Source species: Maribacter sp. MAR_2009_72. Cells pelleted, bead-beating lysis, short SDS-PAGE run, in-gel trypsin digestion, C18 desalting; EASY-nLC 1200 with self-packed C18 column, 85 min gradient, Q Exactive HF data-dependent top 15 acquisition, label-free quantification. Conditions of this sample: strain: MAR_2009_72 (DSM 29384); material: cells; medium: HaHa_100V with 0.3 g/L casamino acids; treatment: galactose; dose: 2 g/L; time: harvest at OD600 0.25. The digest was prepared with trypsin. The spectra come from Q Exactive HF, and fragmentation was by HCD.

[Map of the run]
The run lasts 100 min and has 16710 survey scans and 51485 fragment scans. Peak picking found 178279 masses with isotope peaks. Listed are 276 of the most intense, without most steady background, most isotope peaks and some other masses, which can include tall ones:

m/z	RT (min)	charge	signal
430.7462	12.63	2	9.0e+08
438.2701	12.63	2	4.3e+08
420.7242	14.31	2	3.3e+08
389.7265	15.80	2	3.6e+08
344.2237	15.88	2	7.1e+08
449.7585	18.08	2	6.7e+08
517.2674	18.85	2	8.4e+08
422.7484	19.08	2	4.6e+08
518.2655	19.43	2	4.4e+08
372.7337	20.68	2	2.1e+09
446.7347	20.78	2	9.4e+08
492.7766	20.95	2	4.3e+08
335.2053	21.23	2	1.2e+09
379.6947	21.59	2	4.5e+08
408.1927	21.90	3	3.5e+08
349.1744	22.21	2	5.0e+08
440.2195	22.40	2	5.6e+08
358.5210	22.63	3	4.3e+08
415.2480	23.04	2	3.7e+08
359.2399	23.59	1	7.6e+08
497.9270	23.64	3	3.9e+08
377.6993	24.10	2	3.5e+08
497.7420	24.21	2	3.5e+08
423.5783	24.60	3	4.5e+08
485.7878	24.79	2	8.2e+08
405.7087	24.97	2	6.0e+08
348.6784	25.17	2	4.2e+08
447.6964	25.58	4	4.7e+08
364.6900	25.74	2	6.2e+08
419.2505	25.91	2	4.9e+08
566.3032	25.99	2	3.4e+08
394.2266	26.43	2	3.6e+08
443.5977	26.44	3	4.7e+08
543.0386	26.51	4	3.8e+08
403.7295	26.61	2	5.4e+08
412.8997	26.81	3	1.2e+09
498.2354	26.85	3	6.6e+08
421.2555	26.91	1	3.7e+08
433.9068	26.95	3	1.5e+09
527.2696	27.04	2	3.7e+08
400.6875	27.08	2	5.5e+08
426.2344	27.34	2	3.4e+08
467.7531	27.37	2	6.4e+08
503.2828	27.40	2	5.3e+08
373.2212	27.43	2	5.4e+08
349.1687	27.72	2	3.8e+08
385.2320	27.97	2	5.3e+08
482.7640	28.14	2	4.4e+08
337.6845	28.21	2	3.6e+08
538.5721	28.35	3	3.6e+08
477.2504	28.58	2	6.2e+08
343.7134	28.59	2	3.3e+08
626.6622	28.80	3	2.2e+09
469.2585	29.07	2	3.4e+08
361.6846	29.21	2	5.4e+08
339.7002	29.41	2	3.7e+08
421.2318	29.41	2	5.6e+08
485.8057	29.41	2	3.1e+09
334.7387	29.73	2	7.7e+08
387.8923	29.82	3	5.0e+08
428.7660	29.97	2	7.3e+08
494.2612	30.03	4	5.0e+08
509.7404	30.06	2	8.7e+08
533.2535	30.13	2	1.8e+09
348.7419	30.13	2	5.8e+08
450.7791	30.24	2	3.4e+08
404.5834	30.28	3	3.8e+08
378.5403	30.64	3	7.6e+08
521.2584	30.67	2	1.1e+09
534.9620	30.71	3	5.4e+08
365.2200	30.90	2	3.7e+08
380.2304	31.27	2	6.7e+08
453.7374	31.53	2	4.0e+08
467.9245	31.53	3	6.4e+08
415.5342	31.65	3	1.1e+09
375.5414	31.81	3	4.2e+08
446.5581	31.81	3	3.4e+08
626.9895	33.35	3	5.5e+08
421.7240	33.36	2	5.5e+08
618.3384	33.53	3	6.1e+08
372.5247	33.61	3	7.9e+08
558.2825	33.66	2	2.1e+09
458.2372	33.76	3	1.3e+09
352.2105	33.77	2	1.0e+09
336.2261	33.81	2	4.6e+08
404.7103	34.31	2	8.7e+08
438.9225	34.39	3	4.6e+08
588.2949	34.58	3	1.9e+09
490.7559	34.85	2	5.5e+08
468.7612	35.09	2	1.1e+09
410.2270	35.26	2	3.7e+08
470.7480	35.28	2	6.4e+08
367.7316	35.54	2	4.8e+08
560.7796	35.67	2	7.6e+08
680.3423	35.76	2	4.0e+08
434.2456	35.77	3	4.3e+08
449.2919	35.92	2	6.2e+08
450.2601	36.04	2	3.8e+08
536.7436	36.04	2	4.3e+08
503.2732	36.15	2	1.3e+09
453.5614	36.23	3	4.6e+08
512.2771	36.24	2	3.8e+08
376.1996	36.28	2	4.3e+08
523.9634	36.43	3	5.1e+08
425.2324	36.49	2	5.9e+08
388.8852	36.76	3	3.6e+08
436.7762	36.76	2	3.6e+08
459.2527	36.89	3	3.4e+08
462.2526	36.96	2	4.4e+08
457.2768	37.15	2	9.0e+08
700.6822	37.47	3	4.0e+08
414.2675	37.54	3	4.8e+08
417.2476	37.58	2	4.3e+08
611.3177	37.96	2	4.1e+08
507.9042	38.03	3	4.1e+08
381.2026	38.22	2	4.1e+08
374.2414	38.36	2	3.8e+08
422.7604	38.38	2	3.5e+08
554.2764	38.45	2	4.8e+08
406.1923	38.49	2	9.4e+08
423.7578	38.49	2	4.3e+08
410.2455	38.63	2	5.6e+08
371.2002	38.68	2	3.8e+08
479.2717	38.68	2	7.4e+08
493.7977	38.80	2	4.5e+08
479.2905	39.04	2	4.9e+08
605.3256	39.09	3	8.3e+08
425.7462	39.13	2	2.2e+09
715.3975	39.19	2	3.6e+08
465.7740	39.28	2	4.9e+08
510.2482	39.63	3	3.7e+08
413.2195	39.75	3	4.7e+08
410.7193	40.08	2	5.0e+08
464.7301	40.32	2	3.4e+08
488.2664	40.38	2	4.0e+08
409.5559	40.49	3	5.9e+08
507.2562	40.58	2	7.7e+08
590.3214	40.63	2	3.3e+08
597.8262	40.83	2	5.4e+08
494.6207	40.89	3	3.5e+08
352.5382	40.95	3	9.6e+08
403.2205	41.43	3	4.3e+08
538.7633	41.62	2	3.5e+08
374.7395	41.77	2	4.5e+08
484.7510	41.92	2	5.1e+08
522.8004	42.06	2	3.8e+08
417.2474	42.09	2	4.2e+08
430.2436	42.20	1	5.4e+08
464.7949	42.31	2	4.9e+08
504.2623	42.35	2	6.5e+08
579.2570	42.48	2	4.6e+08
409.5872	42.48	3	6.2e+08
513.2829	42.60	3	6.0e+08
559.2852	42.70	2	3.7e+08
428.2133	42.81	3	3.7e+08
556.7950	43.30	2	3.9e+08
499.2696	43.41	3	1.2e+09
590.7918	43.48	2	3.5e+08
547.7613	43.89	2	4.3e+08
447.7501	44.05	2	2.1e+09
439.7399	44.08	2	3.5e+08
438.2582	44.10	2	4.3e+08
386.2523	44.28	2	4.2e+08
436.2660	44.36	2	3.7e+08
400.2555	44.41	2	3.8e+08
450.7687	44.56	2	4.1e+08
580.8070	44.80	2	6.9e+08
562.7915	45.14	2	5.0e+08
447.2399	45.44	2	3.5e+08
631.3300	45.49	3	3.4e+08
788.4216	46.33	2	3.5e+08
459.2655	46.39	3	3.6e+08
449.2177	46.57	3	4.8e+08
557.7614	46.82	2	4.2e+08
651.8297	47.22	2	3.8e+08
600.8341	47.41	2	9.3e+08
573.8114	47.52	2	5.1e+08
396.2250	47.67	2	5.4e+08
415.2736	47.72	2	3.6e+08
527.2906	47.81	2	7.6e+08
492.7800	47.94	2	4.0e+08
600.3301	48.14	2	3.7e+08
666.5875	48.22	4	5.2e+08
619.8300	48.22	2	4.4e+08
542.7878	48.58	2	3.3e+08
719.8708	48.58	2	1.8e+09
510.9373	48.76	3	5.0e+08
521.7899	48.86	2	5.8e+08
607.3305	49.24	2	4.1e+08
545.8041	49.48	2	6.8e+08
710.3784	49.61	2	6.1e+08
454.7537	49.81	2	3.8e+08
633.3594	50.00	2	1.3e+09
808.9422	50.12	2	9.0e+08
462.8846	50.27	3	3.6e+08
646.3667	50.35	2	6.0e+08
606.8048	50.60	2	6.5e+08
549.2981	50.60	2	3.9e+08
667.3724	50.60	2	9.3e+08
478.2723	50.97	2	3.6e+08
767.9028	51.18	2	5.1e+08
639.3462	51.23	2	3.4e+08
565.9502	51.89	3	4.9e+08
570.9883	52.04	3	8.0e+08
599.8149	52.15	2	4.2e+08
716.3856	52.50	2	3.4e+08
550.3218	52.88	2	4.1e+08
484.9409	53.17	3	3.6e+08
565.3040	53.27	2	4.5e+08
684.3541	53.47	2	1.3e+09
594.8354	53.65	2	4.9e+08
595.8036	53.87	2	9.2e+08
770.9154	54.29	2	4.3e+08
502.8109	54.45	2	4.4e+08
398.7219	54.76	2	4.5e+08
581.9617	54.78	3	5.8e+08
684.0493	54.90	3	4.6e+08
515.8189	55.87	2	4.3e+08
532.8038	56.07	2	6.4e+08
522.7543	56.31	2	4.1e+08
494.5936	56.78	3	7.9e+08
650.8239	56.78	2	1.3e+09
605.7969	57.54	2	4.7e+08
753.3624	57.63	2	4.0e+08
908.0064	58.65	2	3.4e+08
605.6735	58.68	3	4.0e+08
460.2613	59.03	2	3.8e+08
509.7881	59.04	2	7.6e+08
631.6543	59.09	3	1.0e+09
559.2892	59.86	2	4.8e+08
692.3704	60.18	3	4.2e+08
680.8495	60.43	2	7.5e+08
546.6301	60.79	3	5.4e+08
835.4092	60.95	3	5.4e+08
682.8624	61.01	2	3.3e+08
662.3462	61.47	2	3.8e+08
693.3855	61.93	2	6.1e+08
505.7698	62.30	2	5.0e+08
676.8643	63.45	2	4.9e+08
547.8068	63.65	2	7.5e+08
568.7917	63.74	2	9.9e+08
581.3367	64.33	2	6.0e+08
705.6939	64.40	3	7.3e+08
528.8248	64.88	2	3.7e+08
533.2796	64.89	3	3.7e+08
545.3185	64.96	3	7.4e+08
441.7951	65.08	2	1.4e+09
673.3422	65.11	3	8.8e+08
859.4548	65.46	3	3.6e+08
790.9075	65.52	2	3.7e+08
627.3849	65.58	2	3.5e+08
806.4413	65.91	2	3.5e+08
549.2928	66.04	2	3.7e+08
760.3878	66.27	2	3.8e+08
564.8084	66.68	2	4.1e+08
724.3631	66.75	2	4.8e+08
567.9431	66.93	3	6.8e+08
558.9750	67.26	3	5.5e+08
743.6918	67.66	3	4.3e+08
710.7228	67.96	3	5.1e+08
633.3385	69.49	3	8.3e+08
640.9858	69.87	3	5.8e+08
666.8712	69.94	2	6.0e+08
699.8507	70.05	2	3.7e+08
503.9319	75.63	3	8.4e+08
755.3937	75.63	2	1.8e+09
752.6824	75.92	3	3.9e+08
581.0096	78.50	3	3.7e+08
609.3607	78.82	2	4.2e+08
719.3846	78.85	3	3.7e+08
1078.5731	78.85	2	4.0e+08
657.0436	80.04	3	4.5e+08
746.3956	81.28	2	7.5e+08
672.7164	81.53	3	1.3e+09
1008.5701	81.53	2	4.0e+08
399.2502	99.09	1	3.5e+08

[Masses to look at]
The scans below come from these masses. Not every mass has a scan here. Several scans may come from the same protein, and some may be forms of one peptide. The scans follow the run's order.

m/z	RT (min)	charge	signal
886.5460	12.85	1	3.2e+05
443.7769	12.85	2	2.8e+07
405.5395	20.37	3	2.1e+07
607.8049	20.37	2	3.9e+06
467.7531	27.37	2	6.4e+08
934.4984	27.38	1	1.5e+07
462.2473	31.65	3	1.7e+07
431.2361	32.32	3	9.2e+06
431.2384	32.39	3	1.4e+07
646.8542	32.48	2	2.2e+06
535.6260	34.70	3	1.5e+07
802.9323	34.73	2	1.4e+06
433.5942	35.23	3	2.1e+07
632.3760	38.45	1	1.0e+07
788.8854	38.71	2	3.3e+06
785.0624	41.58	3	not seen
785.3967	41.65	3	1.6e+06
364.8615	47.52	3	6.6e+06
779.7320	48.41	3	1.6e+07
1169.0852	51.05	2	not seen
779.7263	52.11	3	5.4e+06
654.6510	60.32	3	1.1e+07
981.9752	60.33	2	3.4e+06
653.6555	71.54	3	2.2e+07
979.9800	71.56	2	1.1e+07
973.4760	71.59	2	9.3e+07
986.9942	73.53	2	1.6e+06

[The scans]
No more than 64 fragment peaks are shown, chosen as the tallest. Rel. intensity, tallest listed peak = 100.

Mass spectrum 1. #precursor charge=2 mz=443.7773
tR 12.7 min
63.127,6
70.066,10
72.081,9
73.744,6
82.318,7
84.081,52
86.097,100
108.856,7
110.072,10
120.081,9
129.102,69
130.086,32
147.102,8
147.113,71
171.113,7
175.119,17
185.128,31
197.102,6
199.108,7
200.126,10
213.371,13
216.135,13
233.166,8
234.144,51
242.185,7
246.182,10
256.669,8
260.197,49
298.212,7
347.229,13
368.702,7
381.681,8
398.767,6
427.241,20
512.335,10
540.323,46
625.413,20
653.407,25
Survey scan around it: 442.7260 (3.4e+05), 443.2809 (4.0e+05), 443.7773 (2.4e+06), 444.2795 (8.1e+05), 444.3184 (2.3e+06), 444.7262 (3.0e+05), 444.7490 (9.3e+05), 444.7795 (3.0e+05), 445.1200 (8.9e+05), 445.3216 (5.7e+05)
Peaks accounted for: Imm-V = 72.081, Imm-K-NH3 = 84.081, Imm-L/I = 86.097, y1-H2O = 129.102, y1-NH3 = 130.086, y1 = 147.113, b2-NH3 = 197.102, y2-H2O = 216.135, y2 = 234.144, y3 = 347.229, b4 = 427.241, b5 = 540.323, a6 = 625.413, b6 = 653.407
ID: GRNVIISK, 95%
Protein: Chaperonin GroEL (groEL, A0ABY0TZC6, Maribacter dokdonensis)

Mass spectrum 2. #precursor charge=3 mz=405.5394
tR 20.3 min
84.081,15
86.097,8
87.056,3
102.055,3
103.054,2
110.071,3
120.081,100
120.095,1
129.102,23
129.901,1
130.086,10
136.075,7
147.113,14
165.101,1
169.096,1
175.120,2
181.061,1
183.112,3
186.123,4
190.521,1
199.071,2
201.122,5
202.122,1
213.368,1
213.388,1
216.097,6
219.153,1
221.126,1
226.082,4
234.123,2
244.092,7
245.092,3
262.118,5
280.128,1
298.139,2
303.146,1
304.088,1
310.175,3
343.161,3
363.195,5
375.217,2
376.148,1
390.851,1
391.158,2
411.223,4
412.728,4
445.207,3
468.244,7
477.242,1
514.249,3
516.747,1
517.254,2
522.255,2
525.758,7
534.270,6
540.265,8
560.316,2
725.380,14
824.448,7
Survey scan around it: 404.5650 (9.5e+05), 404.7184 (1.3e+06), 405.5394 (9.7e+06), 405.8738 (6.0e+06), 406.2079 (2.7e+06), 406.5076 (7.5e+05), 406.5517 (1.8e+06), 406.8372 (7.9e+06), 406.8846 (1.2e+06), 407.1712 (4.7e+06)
Peaks accounted for: Imm-K-NH3 = 84.081, Imm-N = 87.056, Imm-E = 102.055, Imm-F = 120.081, y1-H2O = 129.102, y1-NH3 = 130.086, Imm-Y = 136.075, y1 = 147.113, int. GK = 186.123, int. NE-CO = 216.097, int. NE-H2O = 226.082, a2 = 234.123, int. NE = 244.092, b2-NH3 = 245.092, b2 = 262.118, y2 = 310.175, int. NEV = 343.161, y6++ = 363.195, b3 = 391.158, y3 = 411.223, y7++ = 412.728, y8-H2O++ = 468.244, y4-H2O = 522.255, y9++ = 534.270, y4 = 540.265, y6 = 725.380, y7 = 824.448
ID: FNEVGKETYK, 99%

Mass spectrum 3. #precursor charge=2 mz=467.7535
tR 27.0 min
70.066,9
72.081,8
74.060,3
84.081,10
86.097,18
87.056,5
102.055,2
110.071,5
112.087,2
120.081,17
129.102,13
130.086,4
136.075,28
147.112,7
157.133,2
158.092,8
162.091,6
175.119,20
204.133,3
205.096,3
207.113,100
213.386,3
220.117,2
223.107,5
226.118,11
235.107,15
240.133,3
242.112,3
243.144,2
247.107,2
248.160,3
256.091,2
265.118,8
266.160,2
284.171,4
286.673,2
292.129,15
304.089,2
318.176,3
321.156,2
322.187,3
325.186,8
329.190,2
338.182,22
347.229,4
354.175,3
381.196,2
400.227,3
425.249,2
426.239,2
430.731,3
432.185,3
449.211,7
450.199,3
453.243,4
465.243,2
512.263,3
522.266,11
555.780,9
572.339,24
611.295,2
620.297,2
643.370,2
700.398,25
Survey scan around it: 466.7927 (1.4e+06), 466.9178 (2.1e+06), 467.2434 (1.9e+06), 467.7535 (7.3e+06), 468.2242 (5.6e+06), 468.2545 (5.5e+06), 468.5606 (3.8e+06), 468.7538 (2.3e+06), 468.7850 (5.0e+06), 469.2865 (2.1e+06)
Peaks accounted for: Imm-P = 70.066, Imm-V = 72.081, Imm-T = 74.060, Imm-K-NH3 = 84.081, Imm-F = 120.081, y1-H2O = 129.102, y1-NH3 = 130.086, y1 = 147.112, int. FG = 205.096, a2 = 207.113, int. PQ = 226.118, b2 = 235.107, y2 = 248.160, y5++ = 286.673, b3 = 292.129, int. PQV = 325.186, y3 = 347.229, int. GAPQ = 354.175, y5 = 572.339, y6 = 643.370, y7 = 700.398
ID: SFGAPQVTK, 99%
Protein: Chaperonin GroEL (groEL, A0ABY0TZC6, Maribacter dokdonensis)

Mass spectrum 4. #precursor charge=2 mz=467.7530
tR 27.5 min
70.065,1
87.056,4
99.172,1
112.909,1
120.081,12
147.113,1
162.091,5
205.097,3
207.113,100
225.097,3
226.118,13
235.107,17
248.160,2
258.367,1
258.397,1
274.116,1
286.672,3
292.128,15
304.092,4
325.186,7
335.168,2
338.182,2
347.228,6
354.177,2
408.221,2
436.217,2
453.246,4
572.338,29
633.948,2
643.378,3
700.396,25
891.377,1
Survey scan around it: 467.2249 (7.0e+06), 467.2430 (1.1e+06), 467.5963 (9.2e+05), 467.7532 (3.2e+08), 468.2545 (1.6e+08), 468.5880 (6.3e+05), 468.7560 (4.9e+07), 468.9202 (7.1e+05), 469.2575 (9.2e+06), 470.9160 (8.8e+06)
Same precursor as scan 3. The peaks in common include that scan's b3, y1, y2, y3, y5, y5++, y6 and y7.
Peaks accounted for: Imm-P = 70.065, Imm-F = 120.081, y1 = 147.113, int. FG = 205.097, a2 = 207.113, int. PQ = 226.118, b2 = 235.107, y2 = 248.160, b3-H2O = 274.116, y5++ = 286.672, b3 = 292.128, int. PQV = 325.186, y3 = 347.228, int. GAPQ = 354.177, y5 = 572.338, y6 = 643.378, y7 = 700.396
ID: SFGAPQVTK, 99%
Protein: Chaperonin GroEL (groEL, A0ABY0TZC6, Maribacter dokdonensis)

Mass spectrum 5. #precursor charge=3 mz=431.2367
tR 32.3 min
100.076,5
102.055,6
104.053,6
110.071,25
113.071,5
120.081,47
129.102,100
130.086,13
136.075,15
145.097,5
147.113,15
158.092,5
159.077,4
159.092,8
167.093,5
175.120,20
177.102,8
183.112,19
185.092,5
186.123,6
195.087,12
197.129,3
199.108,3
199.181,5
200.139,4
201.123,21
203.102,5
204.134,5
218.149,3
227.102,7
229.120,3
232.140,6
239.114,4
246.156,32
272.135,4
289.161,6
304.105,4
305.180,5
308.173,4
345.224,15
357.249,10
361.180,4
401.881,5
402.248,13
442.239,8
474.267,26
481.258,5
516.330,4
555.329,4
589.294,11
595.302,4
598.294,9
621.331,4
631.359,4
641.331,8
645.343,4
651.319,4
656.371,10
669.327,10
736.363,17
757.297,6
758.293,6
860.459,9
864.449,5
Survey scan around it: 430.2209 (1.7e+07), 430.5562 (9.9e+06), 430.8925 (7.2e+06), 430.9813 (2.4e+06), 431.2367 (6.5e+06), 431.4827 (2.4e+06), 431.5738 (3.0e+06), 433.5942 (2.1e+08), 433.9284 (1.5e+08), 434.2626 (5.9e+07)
Peaks accounted for: Imm-F = 120.081, y1-NH3 = 158.092, y1 = 175.120, b2-NH3 = 183.112, b2 = 200.139, y2 = 246.156, y3 = 361.180, y4 = 474.267, y5 = 589.294, y6 = 736.363, y7 = 864.449
ID: AKDIKFDIDAR, 99%
Protein: Chaperonin GroEL (groEL, A0ABY0TZC6, Maribacter dokdonensis)
Looks chimeric with: TERPNAFELGR (3+), giving y2 = 232.140, y3 = 345.224, b5 = 598.294, y5 = 621.331, b6 = 669.327

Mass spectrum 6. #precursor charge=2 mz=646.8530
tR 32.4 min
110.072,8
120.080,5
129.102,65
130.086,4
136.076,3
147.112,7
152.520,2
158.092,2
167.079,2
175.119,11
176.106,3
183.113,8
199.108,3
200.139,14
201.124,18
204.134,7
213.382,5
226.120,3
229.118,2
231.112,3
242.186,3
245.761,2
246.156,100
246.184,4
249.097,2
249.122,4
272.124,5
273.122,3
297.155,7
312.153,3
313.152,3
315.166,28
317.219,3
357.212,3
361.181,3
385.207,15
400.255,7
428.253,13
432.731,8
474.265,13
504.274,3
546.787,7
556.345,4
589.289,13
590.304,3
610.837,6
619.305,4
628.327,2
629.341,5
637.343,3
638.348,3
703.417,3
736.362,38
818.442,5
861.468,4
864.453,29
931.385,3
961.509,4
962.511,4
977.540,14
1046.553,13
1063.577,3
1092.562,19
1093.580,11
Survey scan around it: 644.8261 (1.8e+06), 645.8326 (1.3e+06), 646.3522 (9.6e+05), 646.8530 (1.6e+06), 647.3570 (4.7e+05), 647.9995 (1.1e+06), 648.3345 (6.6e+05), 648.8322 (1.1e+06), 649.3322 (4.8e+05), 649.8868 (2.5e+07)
Peaks accounted for: Imm-F = 120.080, y1-NH3 = 158.092, y1 = 175.119, b2-NH3 = 183.113, b2 = 200.139, int. DI-CO = 201.124, int. DI = 229.118, int. IK = 242.186, y2 = 246.156, b3-H2O = 297.155, b3 = 315.166, int. KDI = 357.212, y3 = 361.181, a4 = 400.255, b4 = 428.253, y7++ = 432.731, y4 = 474.265, y9++ = 546.787, b5 = 556.345, y5 = 589.289, y10++ = 610.837, parent-H2O++ = 637.343, b6 = 703.417, y6 = 736.362, b7 = 818.442, y7 = 864.453, y8 = 977.540, b9 = 1046.553, y9 = 1092.562
ID: AKDIKFDIDAR picked at isotope +1, 99%
Protein: Chaperonin GroEL (groEL, A0ABY0TZC6, Maribacter dokdonensis)

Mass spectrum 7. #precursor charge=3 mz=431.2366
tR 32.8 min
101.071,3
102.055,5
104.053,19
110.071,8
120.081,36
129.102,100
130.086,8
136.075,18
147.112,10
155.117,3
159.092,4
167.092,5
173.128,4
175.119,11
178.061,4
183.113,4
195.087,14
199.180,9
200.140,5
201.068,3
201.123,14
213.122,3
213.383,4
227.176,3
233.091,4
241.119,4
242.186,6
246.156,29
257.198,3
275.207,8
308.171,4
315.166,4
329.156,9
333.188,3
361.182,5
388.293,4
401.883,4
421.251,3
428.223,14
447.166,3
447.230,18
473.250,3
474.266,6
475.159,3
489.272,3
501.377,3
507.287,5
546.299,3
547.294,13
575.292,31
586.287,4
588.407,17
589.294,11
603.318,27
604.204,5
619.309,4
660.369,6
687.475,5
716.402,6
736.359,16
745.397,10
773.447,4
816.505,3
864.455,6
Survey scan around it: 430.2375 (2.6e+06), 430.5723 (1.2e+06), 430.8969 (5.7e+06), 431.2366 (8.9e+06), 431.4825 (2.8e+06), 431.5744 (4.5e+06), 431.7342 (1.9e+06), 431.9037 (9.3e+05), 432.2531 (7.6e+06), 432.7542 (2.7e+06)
Same precursor as scan 5. Shared peaks include that scan's b2, y1, y2, y3, y4, y5, y6 and y7.
Peaks accounted for: Imm-F = 120.081, y1 = 175.119, b2-NH3 = 183.113, b2 = 200.140, y2 = 246.156, b3 = 315.166, y3 = 361.182, y4 = 474.266, y8++ = 489.272, y5 = 589.294, y6 = 736.359, y7 = 864.455
ID: AKDIKFDIDAR, 99%
Protein: Chaperonin GroEL (groEL, A0ABY0TZC6, Maribacter dokdonensis)

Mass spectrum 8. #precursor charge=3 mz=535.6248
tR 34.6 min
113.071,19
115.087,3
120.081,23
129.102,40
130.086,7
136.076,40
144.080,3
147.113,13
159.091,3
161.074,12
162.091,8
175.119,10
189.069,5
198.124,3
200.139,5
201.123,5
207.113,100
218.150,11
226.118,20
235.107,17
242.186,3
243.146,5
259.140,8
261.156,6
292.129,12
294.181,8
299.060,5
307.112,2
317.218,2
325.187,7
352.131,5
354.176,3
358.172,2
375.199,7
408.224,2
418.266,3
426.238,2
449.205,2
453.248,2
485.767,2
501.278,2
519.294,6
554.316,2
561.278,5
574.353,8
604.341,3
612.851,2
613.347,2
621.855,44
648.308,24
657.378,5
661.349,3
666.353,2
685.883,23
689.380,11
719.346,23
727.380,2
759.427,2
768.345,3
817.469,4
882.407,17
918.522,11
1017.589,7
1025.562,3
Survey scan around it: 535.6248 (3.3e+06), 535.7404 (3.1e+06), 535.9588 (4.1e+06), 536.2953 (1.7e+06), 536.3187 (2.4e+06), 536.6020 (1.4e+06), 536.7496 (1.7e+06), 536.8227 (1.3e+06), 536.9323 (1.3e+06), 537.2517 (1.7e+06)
Against scan 3, this peptide measures about 670.36 Da heavier. Shared peaks include that scan's b2, b3 and y1. Moved by the same mass, divided by the ion's charge: that scan's y2 to 918.522 (y9 here), y3 to 1017.589 (y10 here), y5++ to 621.855 (y12++ here).
Peaks accounted for: Imm-F = 120.081, y1-H2O = 129.102, y1-NH3 = 130.086, y1 = 147.113, int. PQ-CO = 198.124, y2-H2O = 200.139, y2-NH3 = 201.123, a2 = 207.113, y2 = 218.150, int. PQ = 226.118, b2 = 235.107, b3 = 292.129, y3 = 317.218, int. PQV = 325.187, int. GAPQ = 354.176, y4 = 418.266, y6 = 574.353, y12-H2O++ = 612.851, y12-NH3++ = 613.347, y12++ = 621.855, y13++ = 657.378, y14++ = 685.883, y7 = 689.380, y8 = 817.469, y9 = 918.522, y10 = 1017.589
ID: SFGAPQVTKDGVTVAK, 99%
Protein: Chaperonin GroEL (groEL, A0ABY0TZC6, Maribacter dokdonensis)

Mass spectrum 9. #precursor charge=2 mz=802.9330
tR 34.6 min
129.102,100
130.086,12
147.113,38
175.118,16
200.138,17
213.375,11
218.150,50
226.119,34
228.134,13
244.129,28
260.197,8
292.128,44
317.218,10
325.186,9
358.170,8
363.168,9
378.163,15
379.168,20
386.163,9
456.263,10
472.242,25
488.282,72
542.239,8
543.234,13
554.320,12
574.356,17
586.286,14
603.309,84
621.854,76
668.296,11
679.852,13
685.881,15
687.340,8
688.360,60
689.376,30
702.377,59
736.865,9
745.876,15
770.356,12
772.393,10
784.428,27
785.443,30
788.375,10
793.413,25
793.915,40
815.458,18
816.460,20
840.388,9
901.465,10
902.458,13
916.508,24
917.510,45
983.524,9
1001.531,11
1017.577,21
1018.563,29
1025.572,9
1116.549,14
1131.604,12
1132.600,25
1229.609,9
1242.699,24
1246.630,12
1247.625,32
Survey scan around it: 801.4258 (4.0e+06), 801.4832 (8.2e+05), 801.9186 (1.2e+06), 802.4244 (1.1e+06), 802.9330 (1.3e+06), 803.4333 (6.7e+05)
Same neutral mass as scan 8, in a different charge state and at about the same time. Shared peaks include scan 8's y1, y2, y3, y6, y7, y10, y12++ and y14++.
Peaks accounted for: y1-H2O = 129.102, y1-NH3 = 130.086, y1 = 147.113, y2-H2O = 200.138, y2 = 218.150, int. GAP = 226.119, b3 = 292.128, y3 = 317.218, int. PQV = 325.186, b4 = 363.168, y6 = 574.356, y12++ = 621.854, y14++ = 685.881, b7 = 687.340, y7 = 689.376, parent-H2O++ = 793.915, y10 = 1017.577, y12 = 1242.699
ID: SFGAPQVTKDGVTVAK, 99%
Protein: Chaperonin GroEL (groEL, A0ABY0TZC6, Maribacter dokdonensis)

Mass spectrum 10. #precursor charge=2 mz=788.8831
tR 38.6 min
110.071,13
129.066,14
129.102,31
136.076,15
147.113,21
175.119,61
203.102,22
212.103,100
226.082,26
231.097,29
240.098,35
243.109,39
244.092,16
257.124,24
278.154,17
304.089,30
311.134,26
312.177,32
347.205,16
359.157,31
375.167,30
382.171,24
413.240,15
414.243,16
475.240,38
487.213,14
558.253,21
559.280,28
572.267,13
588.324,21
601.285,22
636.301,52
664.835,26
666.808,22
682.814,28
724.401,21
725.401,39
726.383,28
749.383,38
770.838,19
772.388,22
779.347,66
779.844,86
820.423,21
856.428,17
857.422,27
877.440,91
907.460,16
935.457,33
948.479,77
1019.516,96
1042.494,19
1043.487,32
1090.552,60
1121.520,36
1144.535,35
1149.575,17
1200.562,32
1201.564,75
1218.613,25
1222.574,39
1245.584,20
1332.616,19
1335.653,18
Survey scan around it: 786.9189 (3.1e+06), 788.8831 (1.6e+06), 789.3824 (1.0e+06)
Peaks accounted for: y1-H2O = 129.102, y1 = 147.113, a2 = 203.102, b2 = 231.097, y2 = 278.154, b3 = 359.157, b4 = 487.213, b5 = 558.253, y6 = 636.301, y14-H2O++ = 664.835, y7 = 749.383, y8 = 820.423, y9 = 877.440, y10 = 948.479, y11 = 1019.516, y12 = 1090.552, b13 = 1200.562, y13 = 1218.613
ID: TEQQAAAGALGSDVMK, 99%
Looks chimeric with: NQLTGEYGGVPDTAR (2+), giving y1 = 175.119, b2 = 243.109, y3 = 347.205, y5 = 559.280, y9 = 935.457, y11 = 1121.520, y12 = 1222.574, y13 = 1335.653

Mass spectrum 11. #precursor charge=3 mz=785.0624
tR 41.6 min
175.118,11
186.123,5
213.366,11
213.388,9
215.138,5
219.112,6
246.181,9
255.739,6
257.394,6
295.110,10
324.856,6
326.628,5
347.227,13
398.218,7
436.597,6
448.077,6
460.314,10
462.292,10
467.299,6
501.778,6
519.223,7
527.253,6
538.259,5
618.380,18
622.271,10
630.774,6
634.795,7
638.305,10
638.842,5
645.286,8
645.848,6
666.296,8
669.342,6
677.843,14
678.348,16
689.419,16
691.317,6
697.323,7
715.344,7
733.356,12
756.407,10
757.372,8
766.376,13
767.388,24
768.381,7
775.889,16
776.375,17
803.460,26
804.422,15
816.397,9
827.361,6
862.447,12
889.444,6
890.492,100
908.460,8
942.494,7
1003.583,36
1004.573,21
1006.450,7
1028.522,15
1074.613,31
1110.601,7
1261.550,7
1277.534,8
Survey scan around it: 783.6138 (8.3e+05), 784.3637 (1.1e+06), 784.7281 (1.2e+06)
Peaks accounted for: b2 = 186.123, int. TI = 215.138, y2 = 246.181, y3 = 347.227, y4 = 460.314, b5 = 519.223, y6 = 618.380, b13-H2O++ = 630.774, b14-H2O++ = 666.296, y7 = 689.419, b7-H2O = 715.344, b7 = 733.356, y16-NH3++ = 766.376, y8 = 803.460, y9 = 890.492, y10 = 1003.583, b10 = 1006.450, y11 = 1074.613, b13-NH3 = 1261.550
ID: GKDM(+15.99)ATIASDNGTAISNASALTVK picked at isotope +1, 65%; GKDM(+15.99)ATIASDN(+0.98)GTAISNASALTVK, 30%
The 1 Da shift has two readings: isotope or deamidation.

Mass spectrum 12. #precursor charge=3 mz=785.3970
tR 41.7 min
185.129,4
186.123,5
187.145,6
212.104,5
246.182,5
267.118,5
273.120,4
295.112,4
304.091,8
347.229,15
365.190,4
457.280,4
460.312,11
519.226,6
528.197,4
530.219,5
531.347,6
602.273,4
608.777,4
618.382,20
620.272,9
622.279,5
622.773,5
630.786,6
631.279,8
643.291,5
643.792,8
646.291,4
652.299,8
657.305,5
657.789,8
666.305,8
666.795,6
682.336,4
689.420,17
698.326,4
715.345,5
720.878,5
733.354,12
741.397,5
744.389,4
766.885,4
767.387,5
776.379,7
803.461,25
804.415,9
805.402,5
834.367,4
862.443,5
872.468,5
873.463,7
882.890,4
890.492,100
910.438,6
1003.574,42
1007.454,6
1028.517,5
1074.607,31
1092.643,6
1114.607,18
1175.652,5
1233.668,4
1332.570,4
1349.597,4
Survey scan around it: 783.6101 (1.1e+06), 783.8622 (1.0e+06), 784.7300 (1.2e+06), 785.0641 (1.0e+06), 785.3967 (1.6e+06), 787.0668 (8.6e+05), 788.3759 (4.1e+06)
Peaks accounted for: int. IA = 185.129, b2 = 186.123, y2 = 246.182, int. NGT = 273.120, y3 = 347.229, y4 = 460.312, b5 = 519.226, y5 = 531.347, y6 = 618.382, b6 = 620.272, b13-H2O++ = 630.786, b13-NH3++ = 631.279, b14-H2O++ = 666.305, b14-NH3++ = 666.795, y7 = 689.420, b7-H2O = 715.345, b7 = 733.354, y8 = 803.461, y9-NH3 = 873.463, y9 = 890.492, y10 = 1003.574, y11 = 1074.607, y12 = 1175.652, b14-NH3 = 1332.570, b14 = 1349.597
ID: GKDM(+15.99)ATIASDNGTAISNASALTVK picked at isotope +2, 95%

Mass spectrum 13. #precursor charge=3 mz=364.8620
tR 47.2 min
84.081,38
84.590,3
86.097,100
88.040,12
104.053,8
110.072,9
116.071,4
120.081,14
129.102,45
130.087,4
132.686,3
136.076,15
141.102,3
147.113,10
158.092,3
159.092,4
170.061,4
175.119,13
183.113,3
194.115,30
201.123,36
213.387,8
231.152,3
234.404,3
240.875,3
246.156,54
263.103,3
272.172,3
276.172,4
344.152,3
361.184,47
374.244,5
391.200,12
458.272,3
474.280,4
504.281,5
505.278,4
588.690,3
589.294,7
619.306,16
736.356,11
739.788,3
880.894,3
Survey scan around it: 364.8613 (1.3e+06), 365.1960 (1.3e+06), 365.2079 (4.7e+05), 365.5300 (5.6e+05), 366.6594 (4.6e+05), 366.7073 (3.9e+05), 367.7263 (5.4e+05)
Relative to scan 7, this peptide measures about 199.12 Da lighter. Recurring here: scan 7's y1, y2, y3, y5 and y6.
Peaks accounted for: Imm-K-NH3 = 84.081, Imm-L/I = 86.097, a1 = 88.040, Imm-F = 120.081, y1-NH3 = 158.092, y1 = 175.119, a2 = 201.123, y2 = 246.156, int. FD = 263.103, int. KF = 276.172, y3-NH3 = 344.152, y3 = 361.184, int. KFD = 391.200, b4 = 504.281, y5 = 589.294, b5 = 619.306, y6 = 736.356
ID: DIKFDIDAR, 99%
Protein: Chaperonin GroEL (groEL, A0ABY0TZC6, Maribacter dokdonensis)

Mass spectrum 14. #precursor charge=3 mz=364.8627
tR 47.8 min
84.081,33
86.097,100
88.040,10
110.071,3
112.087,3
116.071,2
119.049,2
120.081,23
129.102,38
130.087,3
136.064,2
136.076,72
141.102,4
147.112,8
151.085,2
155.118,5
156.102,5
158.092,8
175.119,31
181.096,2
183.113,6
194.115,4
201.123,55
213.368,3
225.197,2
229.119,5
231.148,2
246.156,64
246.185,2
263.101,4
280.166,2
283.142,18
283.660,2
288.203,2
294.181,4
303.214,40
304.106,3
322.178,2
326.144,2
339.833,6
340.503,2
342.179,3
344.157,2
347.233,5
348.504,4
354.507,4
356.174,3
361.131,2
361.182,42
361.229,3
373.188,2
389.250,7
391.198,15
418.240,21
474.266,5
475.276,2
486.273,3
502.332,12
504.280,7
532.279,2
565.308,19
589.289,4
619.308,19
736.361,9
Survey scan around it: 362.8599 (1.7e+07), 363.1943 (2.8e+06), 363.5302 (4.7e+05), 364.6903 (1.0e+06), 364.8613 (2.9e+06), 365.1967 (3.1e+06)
Same precursor as scan 13. The peaks in common include that scan's b4, b5, y1, y2, y3, y5 and y6.
Peaks accounted for: Imm-K-NH3 = 84.081, Imm-L/I = 86.097, a1 = 88.040, Imm-R-NH3 = 112.087, Imm-F = 120.081, y1-NH3 = 158.092, y1 = 175.119, y3++ = 181.096, a2 = 201.123, b2 = 229.119, y2 = 246.156, int. FD = 263.101, y3-NH3 = 344.157, y3 = 361.182, int. KFD = 391.198, y4 = 474.266, b4-H2O = 486.273, b4 = 504.280, y5 = 589.289, b5 = 619.308, y6 = 736.361
ID: DIKFDIDAR, 99%
Protein: Chaperonin GroEL (groEL, A0ABY0TZC6, Maribacter dokdonensis)

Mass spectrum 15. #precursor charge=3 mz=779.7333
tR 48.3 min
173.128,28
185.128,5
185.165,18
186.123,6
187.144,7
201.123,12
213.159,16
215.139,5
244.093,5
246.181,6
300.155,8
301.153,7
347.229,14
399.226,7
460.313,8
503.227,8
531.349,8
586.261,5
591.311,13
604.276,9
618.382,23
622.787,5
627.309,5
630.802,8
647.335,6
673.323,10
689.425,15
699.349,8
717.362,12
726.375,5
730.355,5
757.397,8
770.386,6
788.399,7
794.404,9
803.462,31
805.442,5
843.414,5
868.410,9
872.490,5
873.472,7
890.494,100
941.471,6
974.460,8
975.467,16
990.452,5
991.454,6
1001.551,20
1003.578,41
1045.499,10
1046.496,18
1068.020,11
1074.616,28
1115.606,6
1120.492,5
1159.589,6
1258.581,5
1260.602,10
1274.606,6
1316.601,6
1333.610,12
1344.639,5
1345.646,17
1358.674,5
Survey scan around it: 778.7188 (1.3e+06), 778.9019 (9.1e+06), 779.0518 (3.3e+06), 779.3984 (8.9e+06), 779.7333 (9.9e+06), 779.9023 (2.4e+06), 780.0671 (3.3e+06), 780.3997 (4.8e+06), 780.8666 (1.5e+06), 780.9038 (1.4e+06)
Peaks accounted for: int. IS-CO = 173.128, int. IA = 185.128, b2 = 186.123, int. TI-CO = 187.144, int. IS = 201.123, int. TI = 215.139, y2 = 246.181, b3 = 301.153, y3 = 347.229, y4 = 460.313, b5 = 503.227, y5 = 531.349, b6-H2O = 586.261, b6 = 604.276, y6 = 618.382, b13-H2O++ = 622.787, y7 = 689.425, b7-H2O = 699.349, b7 = 717.362, b8-H2O = 770.386, b8 = 788.399, y8 = 803.462, y9-H2O = 872.490, y9-NH3 = 873.472, y9 = 890.494, b10 = 990.452, b10 isotope = 991.454, y10 = 1003.578, y11 = 1074.616, b14 = 1333.610
ID: GKDMATIASDNGTAISNASALTVK picked at isotope +1, 95%

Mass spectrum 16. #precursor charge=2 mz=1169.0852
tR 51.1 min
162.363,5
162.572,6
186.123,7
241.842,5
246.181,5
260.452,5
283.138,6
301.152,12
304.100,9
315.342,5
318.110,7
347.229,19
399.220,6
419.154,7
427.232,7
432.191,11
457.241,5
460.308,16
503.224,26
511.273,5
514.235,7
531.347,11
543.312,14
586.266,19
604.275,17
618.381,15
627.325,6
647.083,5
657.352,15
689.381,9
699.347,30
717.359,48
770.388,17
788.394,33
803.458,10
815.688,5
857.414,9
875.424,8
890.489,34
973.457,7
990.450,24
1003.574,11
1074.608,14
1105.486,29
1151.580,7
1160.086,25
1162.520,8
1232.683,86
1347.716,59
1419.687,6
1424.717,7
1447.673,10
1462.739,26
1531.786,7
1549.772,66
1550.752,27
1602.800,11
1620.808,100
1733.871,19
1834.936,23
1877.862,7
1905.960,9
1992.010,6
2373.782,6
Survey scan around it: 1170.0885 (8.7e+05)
Peaks accounted for: b2 = 186.123, y2 = 246.181, b3-H2O = 283.138, b3 = 301.152, int. DMA = 318.110, y3 = 347.229, b4 = 432.191, y4 = 460.308, b5 = 503.224, y5 = 531.347, b6-H2O = 586.266, b6 = 604.275, y6 = 618.381, b7-H2O = 699.347, b7 = 717.359, b8-H2O = 770.388, b8 = 788.394, y8 = 803.458, b9-H2O = 857.414, b9 = 875.424, y9 = 890.489, b10 = 990.450, y10 = 1003.574, y11 = 1074.608, b11 = 1105.486, parent-H2O++ = 1160.086, b12 = 1162.520, y13 = 1232.683, y14 = 1347.716, b15 = 1447.673, y15 = 1462.739, y16 = 1549.772, y17-H2O = 1602.800, y17 = 1620.808, y18 = 1733.871, y19 = 1834.936, b20 = 1877.862, y20 = 1905.960
ID: GKDMATIASDN(+0.98)GTAISNASALTVK, 99%

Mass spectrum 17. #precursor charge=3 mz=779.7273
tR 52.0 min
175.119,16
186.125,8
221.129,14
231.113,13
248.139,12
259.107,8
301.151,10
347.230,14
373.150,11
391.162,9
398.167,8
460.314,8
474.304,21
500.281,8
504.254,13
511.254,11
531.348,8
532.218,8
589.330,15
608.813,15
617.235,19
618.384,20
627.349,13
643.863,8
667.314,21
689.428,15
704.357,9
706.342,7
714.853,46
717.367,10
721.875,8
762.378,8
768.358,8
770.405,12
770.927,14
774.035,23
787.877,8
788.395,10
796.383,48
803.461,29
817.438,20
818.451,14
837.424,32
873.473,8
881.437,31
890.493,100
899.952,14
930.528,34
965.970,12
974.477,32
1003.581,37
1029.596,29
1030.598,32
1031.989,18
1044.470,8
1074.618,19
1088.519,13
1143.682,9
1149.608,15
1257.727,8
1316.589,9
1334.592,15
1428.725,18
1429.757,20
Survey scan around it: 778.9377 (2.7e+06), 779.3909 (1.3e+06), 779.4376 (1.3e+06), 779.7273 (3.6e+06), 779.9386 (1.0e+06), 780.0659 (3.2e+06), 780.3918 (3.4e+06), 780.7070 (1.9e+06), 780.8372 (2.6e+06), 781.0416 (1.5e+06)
The same neutral mass as scan 16, at another charge. The peaks in common include that scan's y3, y4, y5, y6, y8, y9, y10 and y11.
Peaks accounted for: b2 = 186.125, b3 = 301.151, y3 = 347.230, y4 = 460.314, y5 = 531.348, y6 = 618.384, y7 = 689.428, b7 = 717.367, b8 = 788.395, y8 = 803.461, y9-NH3 = 873.473, y9 = 890.493, y10 = 1003.581, y11 = 1074.618, b14-H2O = 1316.589, b14 = 1334.592
ID: GKDMATIASDN(+0.98)GTAISNASALTVK, 95%

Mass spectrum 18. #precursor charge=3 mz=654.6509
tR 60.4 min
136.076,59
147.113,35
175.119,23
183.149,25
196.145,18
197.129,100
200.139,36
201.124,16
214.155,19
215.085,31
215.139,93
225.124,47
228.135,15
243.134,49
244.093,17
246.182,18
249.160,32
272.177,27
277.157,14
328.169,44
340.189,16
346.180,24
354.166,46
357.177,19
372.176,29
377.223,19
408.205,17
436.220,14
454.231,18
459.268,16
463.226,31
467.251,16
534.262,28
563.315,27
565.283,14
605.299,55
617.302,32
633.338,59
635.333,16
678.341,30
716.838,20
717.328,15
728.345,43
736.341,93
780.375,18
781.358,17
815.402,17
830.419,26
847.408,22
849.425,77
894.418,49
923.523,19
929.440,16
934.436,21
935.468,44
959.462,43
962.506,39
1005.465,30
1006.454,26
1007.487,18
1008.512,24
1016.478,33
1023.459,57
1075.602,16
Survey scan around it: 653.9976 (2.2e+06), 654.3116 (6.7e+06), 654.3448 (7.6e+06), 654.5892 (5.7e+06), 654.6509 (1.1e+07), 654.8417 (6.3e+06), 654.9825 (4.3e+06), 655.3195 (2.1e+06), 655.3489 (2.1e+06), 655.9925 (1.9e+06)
Peaks accounted for: y1 = 147.113, a2 = 215.139, b2-H2O = 225.124, b2 = 243.134, y2 = 246.182, int. PLE = 340.189, b3-H2O = 354.166, int. LEN = 357.177, b3 = 372.176, y3 = 377.223, int. LENP = 454.231, b4-H2O = 467.251, y11++ = 617.302, y6 = 633.338, b6 = 728.345, y7 = 780.375, y8-CH4SO = 830.419, y8 = 894.418, y9-CH4SO = 959.462, y9 = 1023.459
ID: EIELENPLENM(+15.99)GAQMVK picked at isotope +1, 99%
Protein: Chaperonin GroEL (groEL, A0ABY0TZC6, Maribacter dokdonensis)

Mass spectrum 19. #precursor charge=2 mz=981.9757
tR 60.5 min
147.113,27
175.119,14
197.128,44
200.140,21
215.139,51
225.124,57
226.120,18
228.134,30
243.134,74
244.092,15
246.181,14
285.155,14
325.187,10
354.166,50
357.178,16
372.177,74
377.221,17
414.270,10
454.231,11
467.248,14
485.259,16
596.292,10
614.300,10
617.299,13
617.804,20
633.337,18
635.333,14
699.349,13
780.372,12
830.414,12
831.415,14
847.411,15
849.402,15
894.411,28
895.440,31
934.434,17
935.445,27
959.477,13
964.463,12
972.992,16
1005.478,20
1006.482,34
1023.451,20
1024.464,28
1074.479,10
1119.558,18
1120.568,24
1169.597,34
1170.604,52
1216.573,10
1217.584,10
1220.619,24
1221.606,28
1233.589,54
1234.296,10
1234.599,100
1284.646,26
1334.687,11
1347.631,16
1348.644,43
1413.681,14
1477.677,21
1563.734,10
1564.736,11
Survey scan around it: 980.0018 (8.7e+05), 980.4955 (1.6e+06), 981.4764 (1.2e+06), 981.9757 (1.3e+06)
Peaks accounted for: y1 = 147.113, a2 = 215.139, b2-H2O = 225.124, b2 = 243.134, y2 = 246.181, int. NPL = 325.187, b3-H2O = 354.166, int. LEN = 357.178, b3 = 372.177, y3 = 377.221, int. LENP = 454.231, b4-H2O = 467.248, b4 = 485.259, b5-H2O = 596.292, b5 = 614.300, y11++ = 617.299, y11++ isotope = 617.804, y6 = 633.337, y7 = 780.372, y8-CH4SO = 830.414, y8-CH4SO isotope = 831.415, y8 = 894.411, y9 = 1023.451, y11-CH4SO = 1169.597, y11-CH4SO isotope = 1170.604, y11-NH3 = 1216.573, y11-NH3 isotope = 1217.584, y11 = 1233.589, y11 isotope = 1234.599, y12 = 1347.631, y12 isotope = 1348.644
ID: EIELENPLENM(+15.99)GAQMVK picked at isotope +2, 99%
Protein: Chaperonin GroEL (groEL, A0ABY0TZC6, Maribacter dokdonensis)

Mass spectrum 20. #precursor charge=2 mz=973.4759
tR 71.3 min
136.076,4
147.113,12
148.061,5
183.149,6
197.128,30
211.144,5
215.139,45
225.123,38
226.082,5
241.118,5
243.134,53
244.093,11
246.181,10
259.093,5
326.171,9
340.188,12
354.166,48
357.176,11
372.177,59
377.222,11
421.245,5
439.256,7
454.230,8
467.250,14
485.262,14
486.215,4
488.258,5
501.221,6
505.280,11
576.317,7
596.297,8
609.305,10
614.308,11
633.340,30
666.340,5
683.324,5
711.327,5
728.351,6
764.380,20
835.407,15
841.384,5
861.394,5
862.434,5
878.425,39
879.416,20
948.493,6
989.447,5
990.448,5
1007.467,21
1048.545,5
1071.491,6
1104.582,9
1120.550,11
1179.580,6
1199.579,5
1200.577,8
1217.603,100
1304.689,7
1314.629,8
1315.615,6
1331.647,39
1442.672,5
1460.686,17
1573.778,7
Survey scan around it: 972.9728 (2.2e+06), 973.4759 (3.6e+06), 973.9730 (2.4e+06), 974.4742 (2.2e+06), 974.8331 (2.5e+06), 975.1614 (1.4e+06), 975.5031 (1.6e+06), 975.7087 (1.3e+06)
Peaks accounted for: y1 = 147.113, int. PL-CO = 183.149, int. PL = 211.144, a2 = 215.139, b2-H2O = 225.123, int. EN-H2O = 226.082, b2 = 243.134, int. EN = 244.093, y2 = 246.181, int. PLE = 340.188, b3-H2O = 354.166, int. LEN = 357.176, b3 = 372.177, y3 = 377.222, int. LENP = 454.230, b4-H2O = 467.250, b4 = 485.262, y4-NH3 = 488.258, y4 = 505.280, y5 = 576.317, b5-H2O = 596.297, y11++ = 609.305, b5 = 614.308, y6 = 633.340, b6-NH3 = 711.327, b6 = 728.351, y7 = 764.380, y8-NH3 = 861.394, y8 = 878.425, y9-H2O = 989.447, y9-NH3 = 990.448, y9 = 1007.467, y10 = 1120.550, y11-NH3 = 1200.577, y11 = 1217.603, y12-NH3 = 1314.629, y12 = 1331.647, y13-H2O = 1442.672, y13 = 1460.686, y14 = 1573.778
ID: EIELENPLENMGAQMVK picked at isotope +1, 99%
Protein: Chaperonin GroEL (groEL, A0ABY0TZC6, Maribacter dokdonensis)

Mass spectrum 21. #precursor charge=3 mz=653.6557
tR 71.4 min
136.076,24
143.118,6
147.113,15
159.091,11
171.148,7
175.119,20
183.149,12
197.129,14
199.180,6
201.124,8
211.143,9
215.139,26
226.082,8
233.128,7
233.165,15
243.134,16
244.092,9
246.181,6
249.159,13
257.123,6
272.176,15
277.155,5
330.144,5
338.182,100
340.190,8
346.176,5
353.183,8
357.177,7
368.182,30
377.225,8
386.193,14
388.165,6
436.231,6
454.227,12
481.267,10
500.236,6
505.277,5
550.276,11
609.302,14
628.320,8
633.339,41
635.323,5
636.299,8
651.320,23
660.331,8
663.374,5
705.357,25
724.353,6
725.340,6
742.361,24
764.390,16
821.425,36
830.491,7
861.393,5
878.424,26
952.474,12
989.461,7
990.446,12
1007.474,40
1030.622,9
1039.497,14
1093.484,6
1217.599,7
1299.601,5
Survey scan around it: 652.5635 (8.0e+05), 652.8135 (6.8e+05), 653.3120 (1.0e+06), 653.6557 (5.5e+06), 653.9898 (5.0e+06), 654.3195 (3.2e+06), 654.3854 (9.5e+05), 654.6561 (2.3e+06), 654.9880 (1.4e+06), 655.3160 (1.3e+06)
Peaks accounted for: y1 = 147.113, a2 = 215.139, b2 = 243.134, y2 = 246.181, int. GAQ = 257.123, int. LEN = 357.177, b3-H2O = 368.182, y3 = 377.225, b3 = 386.193, int. MGAQ = 388.165, int. LENP = 454.227, b4-H2O = 481.267, int. E(+14.02)LEN = 500.236, y4 = 505.277, y11++ = 609.302, b5 = 628.320, y6 = 633.339, b6-H2O = 724.353, b6-NH3 = 725.340, b6 = 742.361, y8-NH3 = 861.393, y8 = 878.424, y9-H2O = 989.461, y9-NH3 = 990.446, y9 = 1007.474, y11 = 1217.599
ID: EIE(+14.02)LENPLENMGAQMVK, 85%
Protein: Chaperonin GroEL (groEL, A0ABY0TZC6, Maribacter dokdonensis)

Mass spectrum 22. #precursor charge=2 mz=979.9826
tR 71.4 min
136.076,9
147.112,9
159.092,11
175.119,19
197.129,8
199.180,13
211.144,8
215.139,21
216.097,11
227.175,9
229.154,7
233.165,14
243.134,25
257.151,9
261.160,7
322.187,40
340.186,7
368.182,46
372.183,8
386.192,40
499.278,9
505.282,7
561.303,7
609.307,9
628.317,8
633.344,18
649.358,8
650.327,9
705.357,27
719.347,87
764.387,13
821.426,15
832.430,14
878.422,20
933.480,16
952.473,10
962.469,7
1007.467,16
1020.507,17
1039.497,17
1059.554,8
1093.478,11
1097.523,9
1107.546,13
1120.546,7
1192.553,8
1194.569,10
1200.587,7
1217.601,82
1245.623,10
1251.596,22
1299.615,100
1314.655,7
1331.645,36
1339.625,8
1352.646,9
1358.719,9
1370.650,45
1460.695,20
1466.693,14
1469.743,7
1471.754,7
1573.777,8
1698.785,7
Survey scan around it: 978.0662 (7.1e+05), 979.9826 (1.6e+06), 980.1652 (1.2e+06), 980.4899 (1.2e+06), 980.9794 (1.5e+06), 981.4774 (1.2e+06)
The same neutral mass as scan 21, in a different charge state and at about the same time. Recurring here: scan 21's b5, y1, y4, y6, y8, y9, y11 and y11++.
Peaks accounted for: y1 = 147.112, a2 = 215.139, y2-NH3 = 229.154, b2 = 243.134, int. PLE = 340.186, b3-H2O = 368.182, b3 = 386.192, b4 = 499.278, y4 = 505.282, y11++ = 609.307, b5 = 628.317, y6 = 633.344, y7 = 764.387, y8 = 878.422, y9 = 1007.467, y10 = 1120.546, y11-NH3 = 1200.587, y11 = 1217.601, y12 = 1331.645, y13 = 1460.695, y14 = 1573.777
ID: EIE(+14.02)LENPLENMGAQMVK, 60%; E(+14.02)IELENPLENMGAQMVK, 25%
These differ only in where the modification sits.
Protein: Chaperonin GroEL (groEL, A0ABY0TZC6, Maribacter dokdonensis)

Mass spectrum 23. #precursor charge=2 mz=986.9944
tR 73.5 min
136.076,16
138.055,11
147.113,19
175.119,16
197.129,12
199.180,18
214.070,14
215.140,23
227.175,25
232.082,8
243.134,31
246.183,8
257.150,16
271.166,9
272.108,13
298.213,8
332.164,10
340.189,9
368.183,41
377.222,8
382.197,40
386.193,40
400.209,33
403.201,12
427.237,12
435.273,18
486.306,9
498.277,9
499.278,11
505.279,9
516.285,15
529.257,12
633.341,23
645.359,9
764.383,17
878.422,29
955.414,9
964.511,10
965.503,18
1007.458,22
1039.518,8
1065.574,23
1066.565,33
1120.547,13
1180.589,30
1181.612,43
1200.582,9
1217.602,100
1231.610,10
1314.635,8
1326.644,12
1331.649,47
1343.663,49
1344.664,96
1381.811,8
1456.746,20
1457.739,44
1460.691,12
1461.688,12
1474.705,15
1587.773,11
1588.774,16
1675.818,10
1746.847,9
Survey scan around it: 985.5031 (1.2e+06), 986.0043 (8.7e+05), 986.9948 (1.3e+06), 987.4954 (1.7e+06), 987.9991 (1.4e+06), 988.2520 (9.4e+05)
Peaks accounted for: y1 = 147.113, y2 = 246.183, b2 = 257.150, int. PLE = 340.189, b3-H2O = 368.183, y3 = 377.222, b3 = 386.193, b4 = 499.278, y4 = 505.279, y6 = 633.341, y7 = 764.383, y8 = 878.422, y9 = 1007.458, y10 = 1120.547, y11-NH3 = 1200.582, y11 = 1217.602, y12-NH3 = 1314.635, y12 = 1331.649, y13 = 1474.705, y14 = 1587.773, y14 isotope = 1588.774
ID: E(+14.02)IELE(+14.02)NPLENMGAQMVK, 45%; EIE(+14.02)LE(+14.02)NPLENMGAQMVK, 45%
These differ only in where the modification sits.
Protein: Chaperonin GroEL (groEL, A0ABY0TZC6, Maribacter dokdonensis)

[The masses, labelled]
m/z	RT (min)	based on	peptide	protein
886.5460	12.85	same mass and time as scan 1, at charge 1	GRNVIISK	groEL
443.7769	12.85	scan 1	GRNVIISK	groEL
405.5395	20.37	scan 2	FNEVGKETYK	-
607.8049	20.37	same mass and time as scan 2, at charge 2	FNEVGKETYK	-
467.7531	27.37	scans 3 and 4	SFGAPQVTK	groEL
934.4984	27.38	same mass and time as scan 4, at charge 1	SFGAPQVTK	groEL
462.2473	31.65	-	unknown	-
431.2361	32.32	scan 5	AKDIKFDIDAR	groEL
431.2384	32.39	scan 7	AKDIKFDIDAR	groEL
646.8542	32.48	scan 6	AKDIKFDIDAR picked at isotope +1	groEL
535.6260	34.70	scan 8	SFGAPQVTKDGVTVAK	groEL
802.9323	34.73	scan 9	SFGAPQVTKDGVTVAK	groEL
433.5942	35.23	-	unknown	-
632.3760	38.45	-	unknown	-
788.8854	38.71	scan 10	TEQQAAAGALGSDVMK	-
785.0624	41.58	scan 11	GKDM(+15.99)ATIASDNGTAISNASALTVK picked at isotope +1 (uncertain)	-
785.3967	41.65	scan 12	GKDM(+15.99)ATIASDNGTAISNASALTVK picked at isotope +2	-
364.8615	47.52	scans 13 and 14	DIKFDIDAR	groEL
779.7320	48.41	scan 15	GKDMATIASDNGTAISNASALTVK picked at isotope +1	-
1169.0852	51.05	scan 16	GKDMATIASDN(+0.98)GTAISNASALTVK	-
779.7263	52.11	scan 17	GKDMATIASDN(+0.98)GTAISNASALTVK	-
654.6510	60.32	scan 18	EIELENPLENM(+15.99)GAQMVK picked at isotope +1	groEL
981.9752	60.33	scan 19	EIELENPLENM(+15.99)GAQMVK picked at isotope +2	groEL
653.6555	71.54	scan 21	EIE(+14.02)LENPLENMGAQMVK	groEL
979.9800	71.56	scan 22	EIE(+14.02)LENPLENMGAQMVK (site uncertain)	groEL
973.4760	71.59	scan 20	EIELENPLENMGAQMVK picked at isotope +1	groEL
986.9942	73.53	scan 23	E(+14.02)IELE(+14.02)NPLENMGAQMVK (site uncertain)	groEL

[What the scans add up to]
- Scans 1, 3, 4, 5, 6, 7, 8, 9, 13, 14, 18, 19, 20, 21, 22 and 23: 6 peptides of Chaperonin GroEL (groEL, A0ABY0TZC6, Maribacter dokdonensis). These scans cover residues 2-12 and 34-74 of its 544 residues.